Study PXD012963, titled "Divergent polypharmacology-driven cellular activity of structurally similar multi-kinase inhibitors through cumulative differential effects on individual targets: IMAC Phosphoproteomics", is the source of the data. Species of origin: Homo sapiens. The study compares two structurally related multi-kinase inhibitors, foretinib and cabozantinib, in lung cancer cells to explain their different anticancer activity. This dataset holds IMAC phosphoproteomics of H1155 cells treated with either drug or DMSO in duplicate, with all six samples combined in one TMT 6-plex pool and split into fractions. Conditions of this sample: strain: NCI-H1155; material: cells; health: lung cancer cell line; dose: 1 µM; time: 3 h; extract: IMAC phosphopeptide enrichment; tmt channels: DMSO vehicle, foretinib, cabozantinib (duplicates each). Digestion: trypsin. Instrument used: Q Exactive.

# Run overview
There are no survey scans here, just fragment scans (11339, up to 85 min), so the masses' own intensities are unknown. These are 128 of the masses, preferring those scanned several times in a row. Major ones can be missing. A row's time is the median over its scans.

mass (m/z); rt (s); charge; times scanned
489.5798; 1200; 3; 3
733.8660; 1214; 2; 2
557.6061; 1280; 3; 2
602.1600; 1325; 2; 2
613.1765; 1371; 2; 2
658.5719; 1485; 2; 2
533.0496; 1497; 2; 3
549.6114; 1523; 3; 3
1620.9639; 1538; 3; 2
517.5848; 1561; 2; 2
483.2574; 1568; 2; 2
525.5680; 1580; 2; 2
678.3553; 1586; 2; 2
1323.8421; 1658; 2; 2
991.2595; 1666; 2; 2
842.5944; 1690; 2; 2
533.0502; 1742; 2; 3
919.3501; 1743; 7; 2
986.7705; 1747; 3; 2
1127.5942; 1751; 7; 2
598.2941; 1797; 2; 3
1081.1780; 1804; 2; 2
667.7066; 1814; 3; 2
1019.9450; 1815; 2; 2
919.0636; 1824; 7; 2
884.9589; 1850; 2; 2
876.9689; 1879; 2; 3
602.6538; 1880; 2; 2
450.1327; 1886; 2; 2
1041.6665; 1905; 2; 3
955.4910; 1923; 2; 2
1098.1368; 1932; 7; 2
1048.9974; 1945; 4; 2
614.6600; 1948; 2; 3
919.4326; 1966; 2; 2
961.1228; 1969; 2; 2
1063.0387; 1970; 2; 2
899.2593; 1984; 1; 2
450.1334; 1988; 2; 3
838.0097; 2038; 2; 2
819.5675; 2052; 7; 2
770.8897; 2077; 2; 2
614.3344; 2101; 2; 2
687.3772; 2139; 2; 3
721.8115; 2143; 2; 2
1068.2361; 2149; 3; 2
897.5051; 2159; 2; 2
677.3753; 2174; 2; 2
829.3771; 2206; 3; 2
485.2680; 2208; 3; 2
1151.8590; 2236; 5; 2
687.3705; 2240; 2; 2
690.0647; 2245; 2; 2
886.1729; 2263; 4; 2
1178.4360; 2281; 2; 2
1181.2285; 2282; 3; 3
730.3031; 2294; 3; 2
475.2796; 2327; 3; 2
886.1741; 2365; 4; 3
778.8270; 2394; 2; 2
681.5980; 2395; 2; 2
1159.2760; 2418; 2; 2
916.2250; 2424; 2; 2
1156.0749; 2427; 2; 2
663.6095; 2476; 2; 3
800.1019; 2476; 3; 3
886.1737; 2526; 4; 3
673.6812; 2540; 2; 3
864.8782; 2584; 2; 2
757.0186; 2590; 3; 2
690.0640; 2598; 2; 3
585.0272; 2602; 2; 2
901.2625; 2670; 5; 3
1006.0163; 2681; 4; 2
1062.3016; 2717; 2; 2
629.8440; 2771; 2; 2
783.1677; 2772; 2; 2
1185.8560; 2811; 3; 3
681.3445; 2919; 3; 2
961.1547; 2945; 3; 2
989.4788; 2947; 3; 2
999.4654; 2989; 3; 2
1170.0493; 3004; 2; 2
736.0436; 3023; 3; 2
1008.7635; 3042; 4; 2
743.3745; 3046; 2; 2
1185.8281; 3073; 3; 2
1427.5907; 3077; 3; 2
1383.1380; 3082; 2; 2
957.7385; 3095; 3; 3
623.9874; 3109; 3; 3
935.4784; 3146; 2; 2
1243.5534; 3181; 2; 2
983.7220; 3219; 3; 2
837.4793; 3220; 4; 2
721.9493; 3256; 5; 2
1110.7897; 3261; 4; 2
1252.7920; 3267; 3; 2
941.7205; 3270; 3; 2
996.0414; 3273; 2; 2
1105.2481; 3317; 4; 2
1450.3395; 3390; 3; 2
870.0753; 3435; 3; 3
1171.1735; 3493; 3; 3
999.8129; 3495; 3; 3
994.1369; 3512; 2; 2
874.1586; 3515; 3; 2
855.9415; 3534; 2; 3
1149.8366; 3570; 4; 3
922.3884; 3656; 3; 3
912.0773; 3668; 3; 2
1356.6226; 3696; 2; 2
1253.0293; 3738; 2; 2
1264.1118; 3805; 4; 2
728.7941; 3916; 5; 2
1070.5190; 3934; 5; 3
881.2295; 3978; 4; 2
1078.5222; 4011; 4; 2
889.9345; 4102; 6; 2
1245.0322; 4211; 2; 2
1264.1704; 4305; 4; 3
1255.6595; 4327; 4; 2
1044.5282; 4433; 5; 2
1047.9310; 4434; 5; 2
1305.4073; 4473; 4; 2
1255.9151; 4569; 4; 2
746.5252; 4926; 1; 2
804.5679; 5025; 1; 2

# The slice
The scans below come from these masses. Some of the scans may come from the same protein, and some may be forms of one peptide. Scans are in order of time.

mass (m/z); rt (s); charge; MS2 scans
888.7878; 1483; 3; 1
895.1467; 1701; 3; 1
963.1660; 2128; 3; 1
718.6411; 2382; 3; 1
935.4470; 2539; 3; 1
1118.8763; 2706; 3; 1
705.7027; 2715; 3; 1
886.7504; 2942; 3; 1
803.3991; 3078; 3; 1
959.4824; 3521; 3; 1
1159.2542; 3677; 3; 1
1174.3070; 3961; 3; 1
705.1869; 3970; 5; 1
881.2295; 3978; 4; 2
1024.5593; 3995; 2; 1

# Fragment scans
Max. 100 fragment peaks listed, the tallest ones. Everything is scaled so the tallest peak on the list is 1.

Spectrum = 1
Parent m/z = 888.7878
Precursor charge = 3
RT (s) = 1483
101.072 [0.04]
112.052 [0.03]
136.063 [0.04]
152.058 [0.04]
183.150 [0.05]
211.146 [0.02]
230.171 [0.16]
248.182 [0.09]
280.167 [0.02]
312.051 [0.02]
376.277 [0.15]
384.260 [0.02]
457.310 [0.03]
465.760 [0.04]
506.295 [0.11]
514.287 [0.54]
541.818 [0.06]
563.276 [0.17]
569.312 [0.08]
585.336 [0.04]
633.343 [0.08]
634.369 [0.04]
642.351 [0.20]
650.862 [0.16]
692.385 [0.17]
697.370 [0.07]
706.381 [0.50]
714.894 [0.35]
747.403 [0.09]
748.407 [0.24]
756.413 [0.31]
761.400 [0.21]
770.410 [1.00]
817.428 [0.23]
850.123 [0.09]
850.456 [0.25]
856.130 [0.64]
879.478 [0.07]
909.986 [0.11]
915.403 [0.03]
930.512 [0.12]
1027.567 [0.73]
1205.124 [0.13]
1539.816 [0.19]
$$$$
Assignment: (tmt)-ARQPLSEASNQQPLS(ph)GGEEK(tmt) 0.99
Fragment ions: [(101.072, "immonium Q"), (183.150, "int PL-CO"), (211.146, "int PL"), (230.171, "intact tag"), (376.277, "y1"), (457.310, "b2"), (465.760, "y7-H3PO4++"), (506.295, "b7++"), (514.287, "y8-H3PO4++"), (541.818, "b8++"), (563.276, "y8++"), (585.336, "b9++"), (633.343, "b10-H2O++"), (634.369, "y3"), (642.351, "b10++"), (697.370, "b11-H2O++"), (706.381, "b11++"), (748.407, "y5"), (761.400, "b12-H2O++"), (770.410, "b12++"), (817.428, "y6-H3PO4"), (856.130, "precursor-H3PO4+++"), (909.986, "b15-H3PO4++"), (915.403, "y6"), (930.512, "y7-H3PO4"), (1027.567, "y8-H3PO4"), (1539.816, "b12")]

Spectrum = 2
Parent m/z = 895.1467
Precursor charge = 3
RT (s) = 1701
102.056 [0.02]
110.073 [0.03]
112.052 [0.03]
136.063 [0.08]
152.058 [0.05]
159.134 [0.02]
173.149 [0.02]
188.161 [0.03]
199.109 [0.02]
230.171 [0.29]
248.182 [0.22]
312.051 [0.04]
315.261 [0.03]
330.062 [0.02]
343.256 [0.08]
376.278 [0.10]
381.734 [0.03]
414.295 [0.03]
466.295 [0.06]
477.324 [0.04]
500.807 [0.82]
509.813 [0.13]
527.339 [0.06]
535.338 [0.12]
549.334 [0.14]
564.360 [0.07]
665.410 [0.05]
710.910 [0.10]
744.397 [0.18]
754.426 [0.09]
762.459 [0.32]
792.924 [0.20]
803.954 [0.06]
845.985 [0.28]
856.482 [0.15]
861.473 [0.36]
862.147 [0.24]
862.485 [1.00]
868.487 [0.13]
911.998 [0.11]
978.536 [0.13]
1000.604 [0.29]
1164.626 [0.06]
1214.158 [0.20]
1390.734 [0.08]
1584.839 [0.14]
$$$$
Assignment: [+229.1629]-IAC[+58.0055]K[+229.1629]S[+79.9663]PPPESVDTPTSTK[+229.1629] 0.90
Fragment ions: [(102.056, "immonium E"), (230.171, "intact tag"), (315.261, "a1"), (343.256, "b1"), (376.278, "y1"), (381.734, "y5++"), (414.295, "b2"), (477.324, "y2"), (564.360, "y3"), (665.410, "y4"), (744.397, "y12++"), (762.459, "y5"), (792.924, "y13++"), (862.485, "precursor-H3PO4+++"), (978.536, "y7"), (1390.734, "b8"), (1584.839, "y13")]

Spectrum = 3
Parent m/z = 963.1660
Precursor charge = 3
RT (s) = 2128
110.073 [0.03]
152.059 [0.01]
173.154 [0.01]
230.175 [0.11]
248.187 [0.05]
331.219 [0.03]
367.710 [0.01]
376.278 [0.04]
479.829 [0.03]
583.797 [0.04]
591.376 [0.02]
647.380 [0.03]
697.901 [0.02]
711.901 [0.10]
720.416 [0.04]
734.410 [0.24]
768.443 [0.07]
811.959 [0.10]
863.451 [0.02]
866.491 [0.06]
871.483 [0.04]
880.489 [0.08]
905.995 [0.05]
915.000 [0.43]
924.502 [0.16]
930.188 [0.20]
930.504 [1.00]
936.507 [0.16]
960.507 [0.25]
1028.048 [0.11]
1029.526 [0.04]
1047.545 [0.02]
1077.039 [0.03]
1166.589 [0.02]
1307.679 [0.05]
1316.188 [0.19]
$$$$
Assignment: [+229.1629]-TFLESK[+229.1629]EELSHS[+79.9663]PEPC[+58.0055]TK[+229.1629] 0.90
Fragment ions: [(110.073, "immonium H"), (331.219, "b1"), (376.278, "y1"), (591.376, "b3"), (647.380, "b7++"), (711.901, "b8++"), (720.416, "b4"), (768.443, "b9++"), (811.959, "b10++"), (871.483, "b11-H2O++"), (880.489, "b11++"), (915.000, "b12-H3PO4++"), (930.504, "precursor-H3PO4+++"), (1028.048, "b14-H3PO4++"), (1077.039, "b14++")]

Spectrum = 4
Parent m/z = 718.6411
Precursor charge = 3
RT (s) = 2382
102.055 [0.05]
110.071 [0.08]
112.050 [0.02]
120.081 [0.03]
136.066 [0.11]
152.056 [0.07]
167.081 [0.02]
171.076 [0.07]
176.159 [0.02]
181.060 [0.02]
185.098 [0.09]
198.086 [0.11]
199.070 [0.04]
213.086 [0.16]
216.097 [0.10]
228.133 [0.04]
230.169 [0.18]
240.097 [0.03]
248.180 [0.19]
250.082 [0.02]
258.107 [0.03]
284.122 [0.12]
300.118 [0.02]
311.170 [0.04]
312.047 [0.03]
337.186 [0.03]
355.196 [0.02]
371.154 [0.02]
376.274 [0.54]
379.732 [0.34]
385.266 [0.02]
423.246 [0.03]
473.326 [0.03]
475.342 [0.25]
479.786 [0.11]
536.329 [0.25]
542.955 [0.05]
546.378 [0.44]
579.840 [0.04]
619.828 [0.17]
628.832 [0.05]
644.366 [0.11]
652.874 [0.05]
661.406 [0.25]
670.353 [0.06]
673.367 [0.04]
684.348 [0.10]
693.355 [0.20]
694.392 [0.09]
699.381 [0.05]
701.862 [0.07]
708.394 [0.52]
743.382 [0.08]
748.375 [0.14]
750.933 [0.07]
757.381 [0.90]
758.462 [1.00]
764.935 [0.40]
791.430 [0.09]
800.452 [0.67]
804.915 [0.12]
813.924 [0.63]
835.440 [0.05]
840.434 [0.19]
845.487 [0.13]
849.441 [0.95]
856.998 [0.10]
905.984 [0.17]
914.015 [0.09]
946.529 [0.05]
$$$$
Assignment: [+229.1629]-DVEPSC[+58.0055]S[+79.9663]GS[+79.9663]SLGPDK[+229.1629] 0.55 / [+229.1629]-DVEPS[+79.9663]C[+58.0055]S[+79.9663]GSSLGPDK[+229.1629] 0.25 / [+229.1629]-DVEPS[+79.9663]C[+58.0055]SGS[+79.9663]SLGPDK[+229.1629] 0.05 / anything else 0.15
Fragment ions (first sequence): [(102.055, "immonium E"), (230.169, "intact tag"), (355.196, "int SLGP"), (376.274, "y1"), (379.732, "y5++"), (423.246, "y6++"), (670.353, "b4"), (757.381, "b5"), (758.462, "y5"), (845.487, "y6")]

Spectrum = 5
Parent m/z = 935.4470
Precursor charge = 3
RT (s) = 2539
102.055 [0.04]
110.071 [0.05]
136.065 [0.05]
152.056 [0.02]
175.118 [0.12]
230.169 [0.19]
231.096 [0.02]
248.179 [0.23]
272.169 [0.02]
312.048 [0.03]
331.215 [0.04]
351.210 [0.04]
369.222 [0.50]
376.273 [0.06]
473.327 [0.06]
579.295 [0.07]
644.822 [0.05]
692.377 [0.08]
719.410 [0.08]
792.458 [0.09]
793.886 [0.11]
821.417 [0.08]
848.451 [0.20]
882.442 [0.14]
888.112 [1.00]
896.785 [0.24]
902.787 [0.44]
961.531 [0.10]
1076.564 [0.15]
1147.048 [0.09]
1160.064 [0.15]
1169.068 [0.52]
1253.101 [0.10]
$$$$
Assignment: (tmt)-TSSTLEIDTEELTSTSSRTS(ph)PPR 0.55 / (tmt)-TSSTLEIDT(ph)EELTSTSSRTSPPR 0.05 / (tmt)-TSSTLEIDTEELTSTSS(ph)RTSPPR 0.05 / (tmt)-TSSTLEIDTEELTSTS(ph)SRTSPPR 0.05 / anything else 0.30
Fragment ions (first sequence): [(102.055, "immonium E"), (175.118, "y1"), (230.169, "intact tag"), (272.169, "y2"), (331.215, "b1"), (351.210, "y3-H2O"), (369.222, "y3"), (719.410, "b5"), (848.451, "b6"), (902.787, "precursor-H3PO4+++"), (961.531, "b7"), (1076.564, "b8")]

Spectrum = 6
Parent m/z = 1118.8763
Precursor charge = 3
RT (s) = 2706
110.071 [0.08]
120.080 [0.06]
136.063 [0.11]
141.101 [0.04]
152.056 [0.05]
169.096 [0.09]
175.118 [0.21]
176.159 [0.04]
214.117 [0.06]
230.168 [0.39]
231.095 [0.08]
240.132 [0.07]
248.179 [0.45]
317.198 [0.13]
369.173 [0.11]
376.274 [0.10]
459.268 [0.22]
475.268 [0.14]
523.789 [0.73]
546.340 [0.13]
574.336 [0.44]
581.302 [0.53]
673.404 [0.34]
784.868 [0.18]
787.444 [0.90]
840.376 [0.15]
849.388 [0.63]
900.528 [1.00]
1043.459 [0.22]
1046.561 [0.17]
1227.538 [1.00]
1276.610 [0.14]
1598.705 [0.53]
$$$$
Assignment: [+229.1629]-STGVVNIPAAEC[+58.0055]LDEYEDDEAGQK[+229.1629]ER 0.90
Fragment ions: [(141.101, "int PA-CO"), (169.096, "int PA"), (175.118, "y1"), (214.117, "int VN"), (230.168, "intact tag"), (240.132, "int PAA"), (317.198, "b1"), (369.173, "int PAAE"), (459.268, "y6++"), (475.268, "b3"), (523.789, "y7++"), (546.340, "a4"), (574.336, "b4"), (581.302, "y8++"), (673.404, "b5"), (784.868, "y11++"), (787.444, "b6"), (840.376, "y12-H2O++"), (849.388, "y12++"), (900.528, "b7")]

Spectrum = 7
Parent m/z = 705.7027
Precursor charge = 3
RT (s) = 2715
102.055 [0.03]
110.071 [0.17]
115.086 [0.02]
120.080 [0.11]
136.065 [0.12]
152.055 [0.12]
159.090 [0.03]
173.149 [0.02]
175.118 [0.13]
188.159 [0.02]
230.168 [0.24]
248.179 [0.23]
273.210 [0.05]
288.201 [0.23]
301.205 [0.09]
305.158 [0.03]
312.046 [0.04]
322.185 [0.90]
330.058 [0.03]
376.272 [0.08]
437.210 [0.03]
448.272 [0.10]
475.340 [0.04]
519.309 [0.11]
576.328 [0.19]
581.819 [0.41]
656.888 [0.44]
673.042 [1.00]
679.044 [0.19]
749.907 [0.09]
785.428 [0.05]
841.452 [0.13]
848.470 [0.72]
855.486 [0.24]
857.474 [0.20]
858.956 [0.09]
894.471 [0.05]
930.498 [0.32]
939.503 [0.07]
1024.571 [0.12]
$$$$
Assignment: (tmt)-AFAGPLS(ph)PAK(tmt)AEDFR 0.99
Fragment ions: [(102.055, "immonium E"), (120.080, "immonium F"), (175.118, "y1"), (230.168, "intact tag"), (273.210, "a1"), (301.205, "b1"), (305.158, "y2-NH3"), (322.185, "y2"), (437.210, "y3"), (448.272, "b2"), (519.309, "b3"), (576.328, "b4"), (581.819, "y8++"), (673.042, "precursor-H3PO4+++"), (749.907, "y12-H3PO4++"), (785.428, "y13-H3PO4++"), (841.452, "int PAK(tmt)AED"), (848.470, "b13-H3PO4++"), (855.486, "b7-H3PO4"), (858.956, "y14-H3PO4++")]

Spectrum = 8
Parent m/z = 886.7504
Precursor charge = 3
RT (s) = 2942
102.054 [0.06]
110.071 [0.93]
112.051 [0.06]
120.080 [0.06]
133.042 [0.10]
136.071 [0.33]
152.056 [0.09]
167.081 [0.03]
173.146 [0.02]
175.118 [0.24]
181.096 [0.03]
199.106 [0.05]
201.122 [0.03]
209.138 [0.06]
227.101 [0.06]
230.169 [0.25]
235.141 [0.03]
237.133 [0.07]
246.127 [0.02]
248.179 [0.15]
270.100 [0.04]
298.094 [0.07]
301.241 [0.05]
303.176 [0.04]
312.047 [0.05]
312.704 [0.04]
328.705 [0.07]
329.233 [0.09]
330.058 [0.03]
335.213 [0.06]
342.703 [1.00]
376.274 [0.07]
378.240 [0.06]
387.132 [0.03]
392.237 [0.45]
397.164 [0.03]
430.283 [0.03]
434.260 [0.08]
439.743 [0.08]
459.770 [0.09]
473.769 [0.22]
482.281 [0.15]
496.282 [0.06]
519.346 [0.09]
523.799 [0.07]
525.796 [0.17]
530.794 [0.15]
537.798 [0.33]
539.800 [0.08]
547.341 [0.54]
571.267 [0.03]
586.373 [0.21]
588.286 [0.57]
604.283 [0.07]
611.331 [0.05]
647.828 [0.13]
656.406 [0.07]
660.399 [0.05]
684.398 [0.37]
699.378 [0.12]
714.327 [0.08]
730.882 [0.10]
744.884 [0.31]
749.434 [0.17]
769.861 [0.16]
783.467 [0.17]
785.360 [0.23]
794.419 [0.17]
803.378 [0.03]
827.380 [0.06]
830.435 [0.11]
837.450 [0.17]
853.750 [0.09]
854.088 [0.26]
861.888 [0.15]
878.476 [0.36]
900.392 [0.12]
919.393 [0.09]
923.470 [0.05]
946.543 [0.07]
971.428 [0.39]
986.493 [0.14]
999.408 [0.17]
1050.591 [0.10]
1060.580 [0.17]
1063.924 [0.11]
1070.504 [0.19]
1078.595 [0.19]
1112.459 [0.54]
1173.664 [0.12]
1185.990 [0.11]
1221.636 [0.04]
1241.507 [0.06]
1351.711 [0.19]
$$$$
Assignment: [+229.1629]-VTGVYELSLC[+58.0055]HVADAGS[+79.9663]PGMQR with an M+1 precursor 0.90
Fragment ions: [(102.054, "immonium E"), (110.071, "immonium H"), (175.118, "y1"), (230.169, "intact tag"), (246.127, "y4++"), (301.241, "a1"), (303.176, "y2"), (329.233, "b1"), (430.283, "b2"), (571.267, "y5-NH3"), (586.373, "b4"), (588.286, "y5"), (604.283, "y12-H3PO4++"), (714.327, "y7-H3PO4"), (749.434, "b5"), (785.360, "y8-H3PO4"), (830.435, "b13++"), (853.750, "precursor-H3PO4+++"), (854.088, "precursor-H3PO4+++ isotope"), (878.476, "b6"), (900.392, "y9-H3PO4"), (923.470, "b15++"), (971.428, "y10-H3PO4"), (986.493, "b17-H3PO4++"), (1050.591, "a8"), (1060.580, "b8-H2O"), (1070.504, "y11-H3PO4"), (1078.595, "b8"), (1173.664, "b9-H2O")]

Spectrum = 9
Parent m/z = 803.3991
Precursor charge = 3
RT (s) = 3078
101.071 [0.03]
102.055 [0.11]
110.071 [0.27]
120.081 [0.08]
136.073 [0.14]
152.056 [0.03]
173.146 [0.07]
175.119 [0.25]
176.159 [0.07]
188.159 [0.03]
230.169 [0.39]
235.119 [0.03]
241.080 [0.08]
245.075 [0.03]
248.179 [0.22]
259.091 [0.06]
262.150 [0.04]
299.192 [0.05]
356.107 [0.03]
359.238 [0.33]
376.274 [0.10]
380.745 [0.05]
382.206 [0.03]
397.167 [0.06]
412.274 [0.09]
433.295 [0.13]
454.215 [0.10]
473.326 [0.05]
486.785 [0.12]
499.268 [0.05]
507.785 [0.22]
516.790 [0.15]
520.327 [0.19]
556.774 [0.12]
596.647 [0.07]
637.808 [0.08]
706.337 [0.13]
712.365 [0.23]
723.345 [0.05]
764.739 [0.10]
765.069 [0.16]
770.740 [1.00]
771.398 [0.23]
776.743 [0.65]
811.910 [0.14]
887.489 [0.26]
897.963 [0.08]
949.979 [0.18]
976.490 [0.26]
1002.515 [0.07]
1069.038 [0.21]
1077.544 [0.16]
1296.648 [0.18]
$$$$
Assignment: (tmt)-S(ph)LPRPHDFFDAQTLDAIR 0.99
Fragment ions: [(101.071, "immonium Q"), (110.071, "immonium H"), (120.081, "immonium F"), (175.119, "y1"), (230.169, "intact tag"), (235.119, "int PH"), (359.238, "y3"), (382.206, "b4++"), (397.167, "b1"), (412.274, "b2-H3PO4"), (499.268, "b6++"), (507.785, "b7-H3PO4++"), (556.774, "b7++"), (706.337, "y12++"), (712.365, "b10-H3PO4++"), (770.740, "precursor-H3PO4+++"), (811.910, "b12-H3PO4++"), (887.489, "y8"), (949.979, "y16++"), (976.490, "b15-H3PO4++"), (1002.515, "y9"), (1296.648, "y11")]

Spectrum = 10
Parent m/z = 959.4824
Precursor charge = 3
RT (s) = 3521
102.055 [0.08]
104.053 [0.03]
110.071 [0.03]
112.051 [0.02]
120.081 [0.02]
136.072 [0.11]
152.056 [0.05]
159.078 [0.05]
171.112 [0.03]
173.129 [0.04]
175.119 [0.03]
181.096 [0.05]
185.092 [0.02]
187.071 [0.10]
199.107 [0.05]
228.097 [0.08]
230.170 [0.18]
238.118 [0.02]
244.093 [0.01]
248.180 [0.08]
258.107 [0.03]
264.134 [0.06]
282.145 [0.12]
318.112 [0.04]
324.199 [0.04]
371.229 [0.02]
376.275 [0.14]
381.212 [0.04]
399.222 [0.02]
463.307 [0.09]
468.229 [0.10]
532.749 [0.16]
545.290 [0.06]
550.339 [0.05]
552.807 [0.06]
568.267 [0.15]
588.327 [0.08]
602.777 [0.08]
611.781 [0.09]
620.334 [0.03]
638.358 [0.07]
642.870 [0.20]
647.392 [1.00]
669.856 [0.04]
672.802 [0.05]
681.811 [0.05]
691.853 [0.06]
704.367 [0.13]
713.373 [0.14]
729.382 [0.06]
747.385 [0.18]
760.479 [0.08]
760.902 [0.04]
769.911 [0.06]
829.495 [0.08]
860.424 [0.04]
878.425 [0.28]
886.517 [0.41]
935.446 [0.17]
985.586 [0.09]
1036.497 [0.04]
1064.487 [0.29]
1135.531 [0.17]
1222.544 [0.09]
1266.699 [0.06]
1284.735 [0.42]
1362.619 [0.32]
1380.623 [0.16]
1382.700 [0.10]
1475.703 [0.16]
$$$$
Assignment: (tmt)-WETTMGEASASIPTTVGS(ph)LPSSK(tmt) with an M+1 precursor 0.99
Fragment ions: [(102.055, "immonium E"), (104.053, "immonium M"), (171.112, "int PT-CO"), (181.096, "int PT-H2O"), (185.092, "int PS"), (187.071, "int GE"), (199.107, "int PT"), (230.170, "intact tag"), (258.107, "int GEA"), (318.112, "int MGE"), (324.199, "y4++"), (376.275, "y1"), (399.222, "int SIPT"), (463.307, "y2"), (545.290, "b2"), (550.339, "y3"), (642.870, "y11-H3PO4++"), (647.392, "y4"), (691.853, "y11++"), (729.382, "b4-H2O"), (747.385, "b4"), (760.479, "y5"), (829.495, "y6-H3PO4"), (860.424, "b5-H2O"), (878.425, "b5"), (886.517, "y7-H3PO4"), (935.446, "b6"), (985.586, "y8-H3PO4"), (1036.497, "a7"), (1064.487, "b7"), (1135.531, "b8"), (1222.544, "b9"), (1284.735, "y11-H3PO4"), (1362.619, "b11-H2O"), (1380.623, "b11"), (1382.700, "y11"), (1475.703, "b12-H2O")]

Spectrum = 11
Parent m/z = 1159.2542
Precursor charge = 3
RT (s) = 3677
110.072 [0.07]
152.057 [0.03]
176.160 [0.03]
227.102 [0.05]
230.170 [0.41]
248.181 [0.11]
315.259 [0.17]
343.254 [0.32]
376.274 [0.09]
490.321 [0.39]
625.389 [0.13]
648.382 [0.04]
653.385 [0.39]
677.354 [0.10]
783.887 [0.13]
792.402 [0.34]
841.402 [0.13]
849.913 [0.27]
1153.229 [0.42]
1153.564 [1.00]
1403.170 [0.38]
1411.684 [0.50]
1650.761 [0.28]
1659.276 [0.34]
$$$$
Assignment: (tmt)-IFYPEIEEVQALDDTERGSGGFGSTGK(tmt)N with an M+1 precursor 0.85 / anything else 0.15
Fragment ions: [(227.102, "int PE"), (230.170, "intact tag"), (315.259, "a1"), (343.254, "b1"), (490.321, "b2"), (625.389, "a3"), (648.382, "y4"), (653.385, "b3"), (677.354, "y12++"), (783.887, "y14-NH3++"), (792.402, "y14++"), (841.402, "y15-NH3++"), (849.913, "y15++"), (1403.170, "y25-NH3++"), (1411.684, "y25++")]

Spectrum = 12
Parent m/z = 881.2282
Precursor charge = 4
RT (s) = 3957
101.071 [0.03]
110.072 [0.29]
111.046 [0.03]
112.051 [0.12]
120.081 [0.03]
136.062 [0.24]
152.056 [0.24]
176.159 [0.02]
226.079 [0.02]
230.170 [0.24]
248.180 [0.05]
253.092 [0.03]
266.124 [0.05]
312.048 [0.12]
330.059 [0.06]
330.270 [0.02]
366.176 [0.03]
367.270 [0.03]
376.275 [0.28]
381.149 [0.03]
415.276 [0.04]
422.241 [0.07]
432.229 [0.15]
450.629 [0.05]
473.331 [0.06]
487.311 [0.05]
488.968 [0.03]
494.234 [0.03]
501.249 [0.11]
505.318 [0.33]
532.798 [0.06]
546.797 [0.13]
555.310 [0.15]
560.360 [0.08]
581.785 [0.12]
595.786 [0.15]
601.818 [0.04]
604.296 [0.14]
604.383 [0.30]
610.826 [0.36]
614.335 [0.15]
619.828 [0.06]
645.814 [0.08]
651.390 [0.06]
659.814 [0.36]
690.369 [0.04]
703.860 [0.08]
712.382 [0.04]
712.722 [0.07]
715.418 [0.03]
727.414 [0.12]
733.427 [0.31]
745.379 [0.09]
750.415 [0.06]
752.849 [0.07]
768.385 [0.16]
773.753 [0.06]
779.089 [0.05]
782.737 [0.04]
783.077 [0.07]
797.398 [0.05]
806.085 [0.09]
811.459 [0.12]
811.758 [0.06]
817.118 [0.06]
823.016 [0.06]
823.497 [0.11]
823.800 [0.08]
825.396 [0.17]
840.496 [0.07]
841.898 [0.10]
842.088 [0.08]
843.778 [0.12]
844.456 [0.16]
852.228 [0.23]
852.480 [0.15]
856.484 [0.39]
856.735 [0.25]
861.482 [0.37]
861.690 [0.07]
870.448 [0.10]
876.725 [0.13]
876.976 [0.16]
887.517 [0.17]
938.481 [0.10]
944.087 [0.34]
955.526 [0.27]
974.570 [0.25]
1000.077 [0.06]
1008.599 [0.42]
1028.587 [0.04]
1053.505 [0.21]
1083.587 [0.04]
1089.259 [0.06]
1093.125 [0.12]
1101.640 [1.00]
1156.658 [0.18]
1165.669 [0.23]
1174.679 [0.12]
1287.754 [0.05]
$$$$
Assignment: (tmt)-SDS(ph)LILDHQWELEK(tmt)LSLLQEVEK(tmt) with an M+2 precursor 0.95 / (tmt)-S(ph)DSLILDHQWELEK(tmt)LSLLQEVEK(tmt) with an M+2 precursor 0.05
Fragment ions (first sequence): [(101.071, "immonium Q"), (110.072, "immonium H"), (230.170, "intact tag"), (253.092, "int DH"), (266.124, "int HQ"), (366.176, "int LDH"), (376.275, "y1"), (381.149, "int DHQ"), (422.241, "y5-H2O++"), (432.229, "b2"), (487.311, "y2-H2O"), (494.234, "int LDHQ"), (501.249, "b3-H3PO4"), (505.318, "y2"), (546.797, "b8-H3PO4++"), (595.786, "b8++"), (604.383, "y3"), (610.826, "b9-H3PO4++"), (614.335, "b4-H3PO4"), (659.814, "b9++"), (703.860, "b10-H3PO4++"), (715.418, "y4-H2O"), (727.414, "b5-H3PO4"), (733.427, "y4"), (752.849, "b10++"), (768.385, "b11-H3PO4++"), (782.737, "b15+++"), (783.077, "b15+++ isotope"), (797.398, "a5"), (811.758, "b16+++"), (823.016, "y10++"), (825.396, "b5"), (840.496, "b6-H3PO4"), (844.456, "y5-NH3"), (861.482, "y5"), (938.481, "b6"), (944.087, "y12++"), (955.526, "b7-H3PO4"), (974.570, "y6"), (1000.077, "y13-NH3++"), (1008.599, "y13++"), (1053.505, "b7"), (1093.125, "y14-NH3++"), (1101.640, "y14++"), (1165.669, "y15++"), (1174.679, "y8")]

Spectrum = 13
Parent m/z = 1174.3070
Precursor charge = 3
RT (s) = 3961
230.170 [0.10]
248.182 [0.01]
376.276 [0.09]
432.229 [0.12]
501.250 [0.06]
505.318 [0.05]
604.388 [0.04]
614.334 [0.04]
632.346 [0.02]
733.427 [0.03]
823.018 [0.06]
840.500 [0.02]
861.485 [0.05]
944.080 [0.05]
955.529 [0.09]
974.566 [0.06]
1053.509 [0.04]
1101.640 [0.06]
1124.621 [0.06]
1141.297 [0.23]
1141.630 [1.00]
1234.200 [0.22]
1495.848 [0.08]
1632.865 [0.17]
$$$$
Assignment: (tmt)-SDS(ph)LILDHQWELEK(tmt)LSLLQEVEK(tmt) with an M+1 precursor 0.98
Fragment ions: [(230.170, "intact tag"), (376.276, "y1"), (432.229, "b2"), (501.250, "b3-H3PO4"), (505.318, "y2"), (604.388, "y3"), (614.334, "b4-H3PO4"), (733.427, "y4"), (823.018, "y10++"), (840.500, "b6-H3PO4"), (861.485, "y5"), (944.080, "y12++"), (955.529, "b7-H3PO4"), (974.566, "y6"), (1053.509, "b7"), (1101.640, "y14++"), (1124.621, "b15-H3PO4++"), (1234.200, "y16++"), (1495.848, "y21-H3PO4++")]

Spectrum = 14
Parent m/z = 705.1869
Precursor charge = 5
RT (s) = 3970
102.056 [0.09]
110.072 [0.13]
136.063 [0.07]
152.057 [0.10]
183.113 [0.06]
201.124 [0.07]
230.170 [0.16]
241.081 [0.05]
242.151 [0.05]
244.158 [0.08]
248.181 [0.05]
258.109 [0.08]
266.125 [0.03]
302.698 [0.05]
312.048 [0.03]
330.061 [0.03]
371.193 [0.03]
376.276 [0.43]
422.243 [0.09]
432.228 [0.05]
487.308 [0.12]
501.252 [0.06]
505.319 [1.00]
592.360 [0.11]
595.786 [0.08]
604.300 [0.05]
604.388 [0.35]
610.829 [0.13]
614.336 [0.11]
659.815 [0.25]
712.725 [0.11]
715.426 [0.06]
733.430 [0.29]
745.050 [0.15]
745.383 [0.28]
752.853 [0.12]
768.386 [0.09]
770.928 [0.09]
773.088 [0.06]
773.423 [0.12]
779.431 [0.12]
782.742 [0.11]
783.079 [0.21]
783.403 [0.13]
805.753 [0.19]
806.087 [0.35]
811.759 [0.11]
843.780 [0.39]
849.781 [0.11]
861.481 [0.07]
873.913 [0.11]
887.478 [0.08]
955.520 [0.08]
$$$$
Assignment: (tmt)-SDS(ph)LILDHQWELEK(tmt)LSLLQEVEK(tmt) with an M+2 precursor 0.90 / (tmt)-S(ph)DSLILDHQWELEK(tmt)LSLLQEVEK(tmt) with an M+2 precursor 0.05
Fragment ions (first sequence): [(102.056, "immonium E"), (110.072, "immonium H"), (183.113, "int LS-H2O"), (201.124, "int LS"), (230.170, "intact tag"), (242.151, "int LQ"), (244.158, "y2-H2O++"), (258.109, "int QE"), (266.125, "int HQ"), (302.698, "y3++"), (371.193, "int LQE"), (376.276, "y1"), (422.243, "y5-H2O++"), (432.228, "b2"), (487.308, "y2-H2O"), (501.252, "b3-H3PO4"), (505.319, "y2"), (595.786, "b8++"), (604.388, "y3"), (610.829, "b9-H3PO4++"), (614.336, "b4-H3PO4"), (659.815, "b9++"), (715.426, "y4-H2O"), (733.430, "y4"), (745.050, "b14+++"), (745.383, "b14+++ isotope"), (752.853, "b10++"), (768.386, "b11-H3PO4++"), (782.742, "b15+++"), (783.079, "b15+++ isotope"), (811.759, "b16+++"), (861.481, "y5"), (873.913, "b12++"), (955.520, "b7-H3PO4")]

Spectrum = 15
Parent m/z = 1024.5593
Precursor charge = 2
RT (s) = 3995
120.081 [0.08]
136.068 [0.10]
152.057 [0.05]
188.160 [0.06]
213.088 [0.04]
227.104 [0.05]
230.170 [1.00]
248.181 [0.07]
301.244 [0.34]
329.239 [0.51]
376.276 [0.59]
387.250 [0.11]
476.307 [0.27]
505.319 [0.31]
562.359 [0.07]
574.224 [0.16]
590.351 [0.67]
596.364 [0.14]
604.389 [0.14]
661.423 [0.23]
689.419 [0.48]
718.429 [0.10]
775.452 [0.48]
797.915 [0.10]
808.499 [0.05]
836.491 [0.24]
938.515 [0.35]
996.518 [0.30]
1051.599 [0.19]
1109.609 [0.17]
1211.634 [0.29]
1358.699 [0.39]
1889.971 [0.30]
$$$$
Assignment: [+229.1629]-VFNVFC[+58.0055]LYGNVEK[+229.1629] 0.90
Fragment ions: [(120.081, "immonium F"), (230.170, "intact tag"), (301.244, "a1"), (329.239, "b1"), (376.276, "y1"), (476.307, "b2"), (505.319, "y2"), (562.359, "a3"), (590.351, "b3"), (604.389, "y3"), (661.423, "a4"), (689.419, "b4"), (718.429, "y4"), (775.452, "y5"), (836.491, "b5"), (938.515, "y6"), (1051.599, "y7")]

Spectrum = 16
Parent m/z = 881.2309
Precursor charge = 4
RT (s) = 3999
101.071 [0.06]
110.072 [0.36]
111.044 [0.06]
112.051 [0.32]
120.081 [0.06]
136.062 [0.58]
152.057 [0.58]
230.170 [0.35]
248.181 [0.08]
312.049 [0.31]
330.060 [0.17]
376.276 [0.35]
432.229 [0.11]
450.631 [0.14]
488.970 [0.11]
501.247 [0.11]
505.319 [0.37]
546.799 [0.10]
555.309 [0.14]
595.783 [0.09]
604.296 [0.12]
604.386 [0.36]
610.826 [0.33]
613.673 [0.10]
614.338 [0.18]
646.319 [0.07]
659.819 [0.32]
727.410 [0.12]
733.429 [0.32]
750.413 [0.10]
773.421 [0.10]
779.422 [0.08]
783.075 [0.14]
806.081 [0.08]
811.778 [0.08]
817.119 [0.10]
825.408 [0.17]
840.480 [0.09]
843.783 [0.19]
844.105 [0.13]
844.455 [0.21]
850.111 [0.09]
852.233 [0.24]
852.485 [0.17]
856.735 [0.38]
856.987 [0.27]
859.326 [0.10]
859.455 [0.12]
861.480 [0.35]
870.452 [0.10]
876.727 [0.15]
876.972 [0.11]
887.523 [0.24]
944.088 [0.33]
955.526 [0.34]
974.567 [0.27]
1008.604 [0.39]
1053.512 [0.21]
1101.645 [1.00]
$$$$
Assignment: (tmt)-SDS(ph)LILDHQWELEK(tmt)LSLLQEVEK(tmt) with an M+2 precursor 0.95
Fragment ions: [(101.071, "immonium Q"), (110.072, "immonium H"), (230.170, "intact tag"), (376.276, "y1"), (432.229, "b2"), (501.247, "b3-H3PO4"), (505.319, "y2"), (546.799, "b8-H3PO4++"), (595.783, "b8++"), (604.386, "y3"), (610.826, "b9-H3PO4++"), (614.338, "b4-H3PO4"), (659.819, "b9++"), (727.410, "b5-H3PO4"), (733.429, "y4"), (825.408, "b5"), (844.455, "y5-NH3"), (861.480, "y5"), (887.523, "y11++"), (944.088, "y12++"), (955.526, "b7-H3PO4"), (974.567, "y6"), (1008.604, "y13++"), (1053.512, "b7"), (1101.645, "y14++")]

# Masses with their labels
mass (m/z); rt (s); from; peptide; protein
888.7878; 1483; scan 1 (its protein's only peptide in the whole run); (tmt)-ARQPLSEASNQQPLS(ph)GGEEK(tmt); ANLN (rests on one peptide)
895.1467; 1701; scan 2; [+229.1629]-IAC[+58.0055]K[+229.1629]S[+79.9663]PPPESVDTPTSTK[+229.1629]; MKI67
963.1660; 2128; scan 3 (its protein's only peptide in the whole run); [+229.1629]-TFLESK[+229.1629]EELSHS[+79.9663]PEPC[+58.0055]TK[+229.1629]; KDM5C (rests on one peptide)
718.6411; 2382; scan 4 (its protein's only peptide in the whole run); [+229.1629]-DVEPSC[+58.0055]S[+79.9663]GS[+79.9663]SLGPDK[+229.1629] (site uncertain); THAP4 (rests on one peptide)
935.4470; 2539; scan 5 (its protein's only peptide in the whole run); (tmt)-TSSTLEIDTEELTSTSSRTS(ph)PPR (uncertain); HECW2, if the peptide is right (rests on one peptide)
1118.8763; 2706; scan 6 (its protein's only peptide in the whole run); [+229.1629]-STGVVNIPAAEC[+58.0055]LDEYEDDEAGQK[+229.1629]ER; PAWR (rests on one peptide)
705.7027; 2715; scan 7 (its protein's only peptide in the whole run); (tmt)-AFAGPLS(ph)PAK(tmt)AEDFR; ANKLE2 (rests on one peptide)
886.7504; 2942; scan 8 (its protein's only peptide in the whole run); [+229.1629]-VTGVYELSLC[+58.0055]HVADAGS[+79.9663]PGMQR with an M+1 precursor; KIF1A (rests on one peptide)
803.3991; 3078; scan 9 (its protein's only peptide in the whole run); (tmt)-S(ph)LPRPHDFFDAQTLDAIR; AEBP2 (rests on one peptide)
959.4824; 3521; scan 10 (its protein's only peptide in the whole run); (tmt)-WETTMGEASASIPTTVGS(ph)LPSSK(tmt) with an M+1 precursor; TSC1 (rests on one peptide)
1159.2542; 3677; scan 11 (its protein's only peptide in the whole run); (tmt)-IFYPEIEEVQALDDTERGSGGFGSTGK(tmt)N with an M+1 precursor; DUT (rests on one peptide)
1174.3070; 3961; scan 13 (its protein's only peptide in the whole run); (tmt)-SDS(ph)LILDHQWELEK(tmt)LSLLQEVEK(tmt) with an M+1 precursor; KIF1A (rests on one peptide)
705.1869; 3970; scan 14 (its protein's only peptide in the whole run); (tmt)-SDS(ph)LILDHQWELEK(tmt)LSLLQEVEK(tmt) with an M+2 precursor (site uncertain); KIF1A (rests on one peptide)
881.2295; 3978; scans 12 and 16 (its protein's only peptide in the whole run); (tmt)-SDS(ph)LILDHQWELEK(tmt)LSLLQEVEK(tmt) with an M+2 precursor; KIF1A (rests on one peptide)
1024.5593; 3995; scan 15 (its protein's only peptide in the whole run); [+229.1629]-VFNVFC[+58.0055]LYGNVEK[+229.1629]; HNRNPL (rests on one peptide)

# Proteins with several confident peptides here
- Scans 8, 12, 13, 14 and 16: 2 peptides of Kinesin-like protein KIF1A (KIF1A, Q12756). These scans cover residues 1321-1342 and 1368-1390 of its 1690 residues.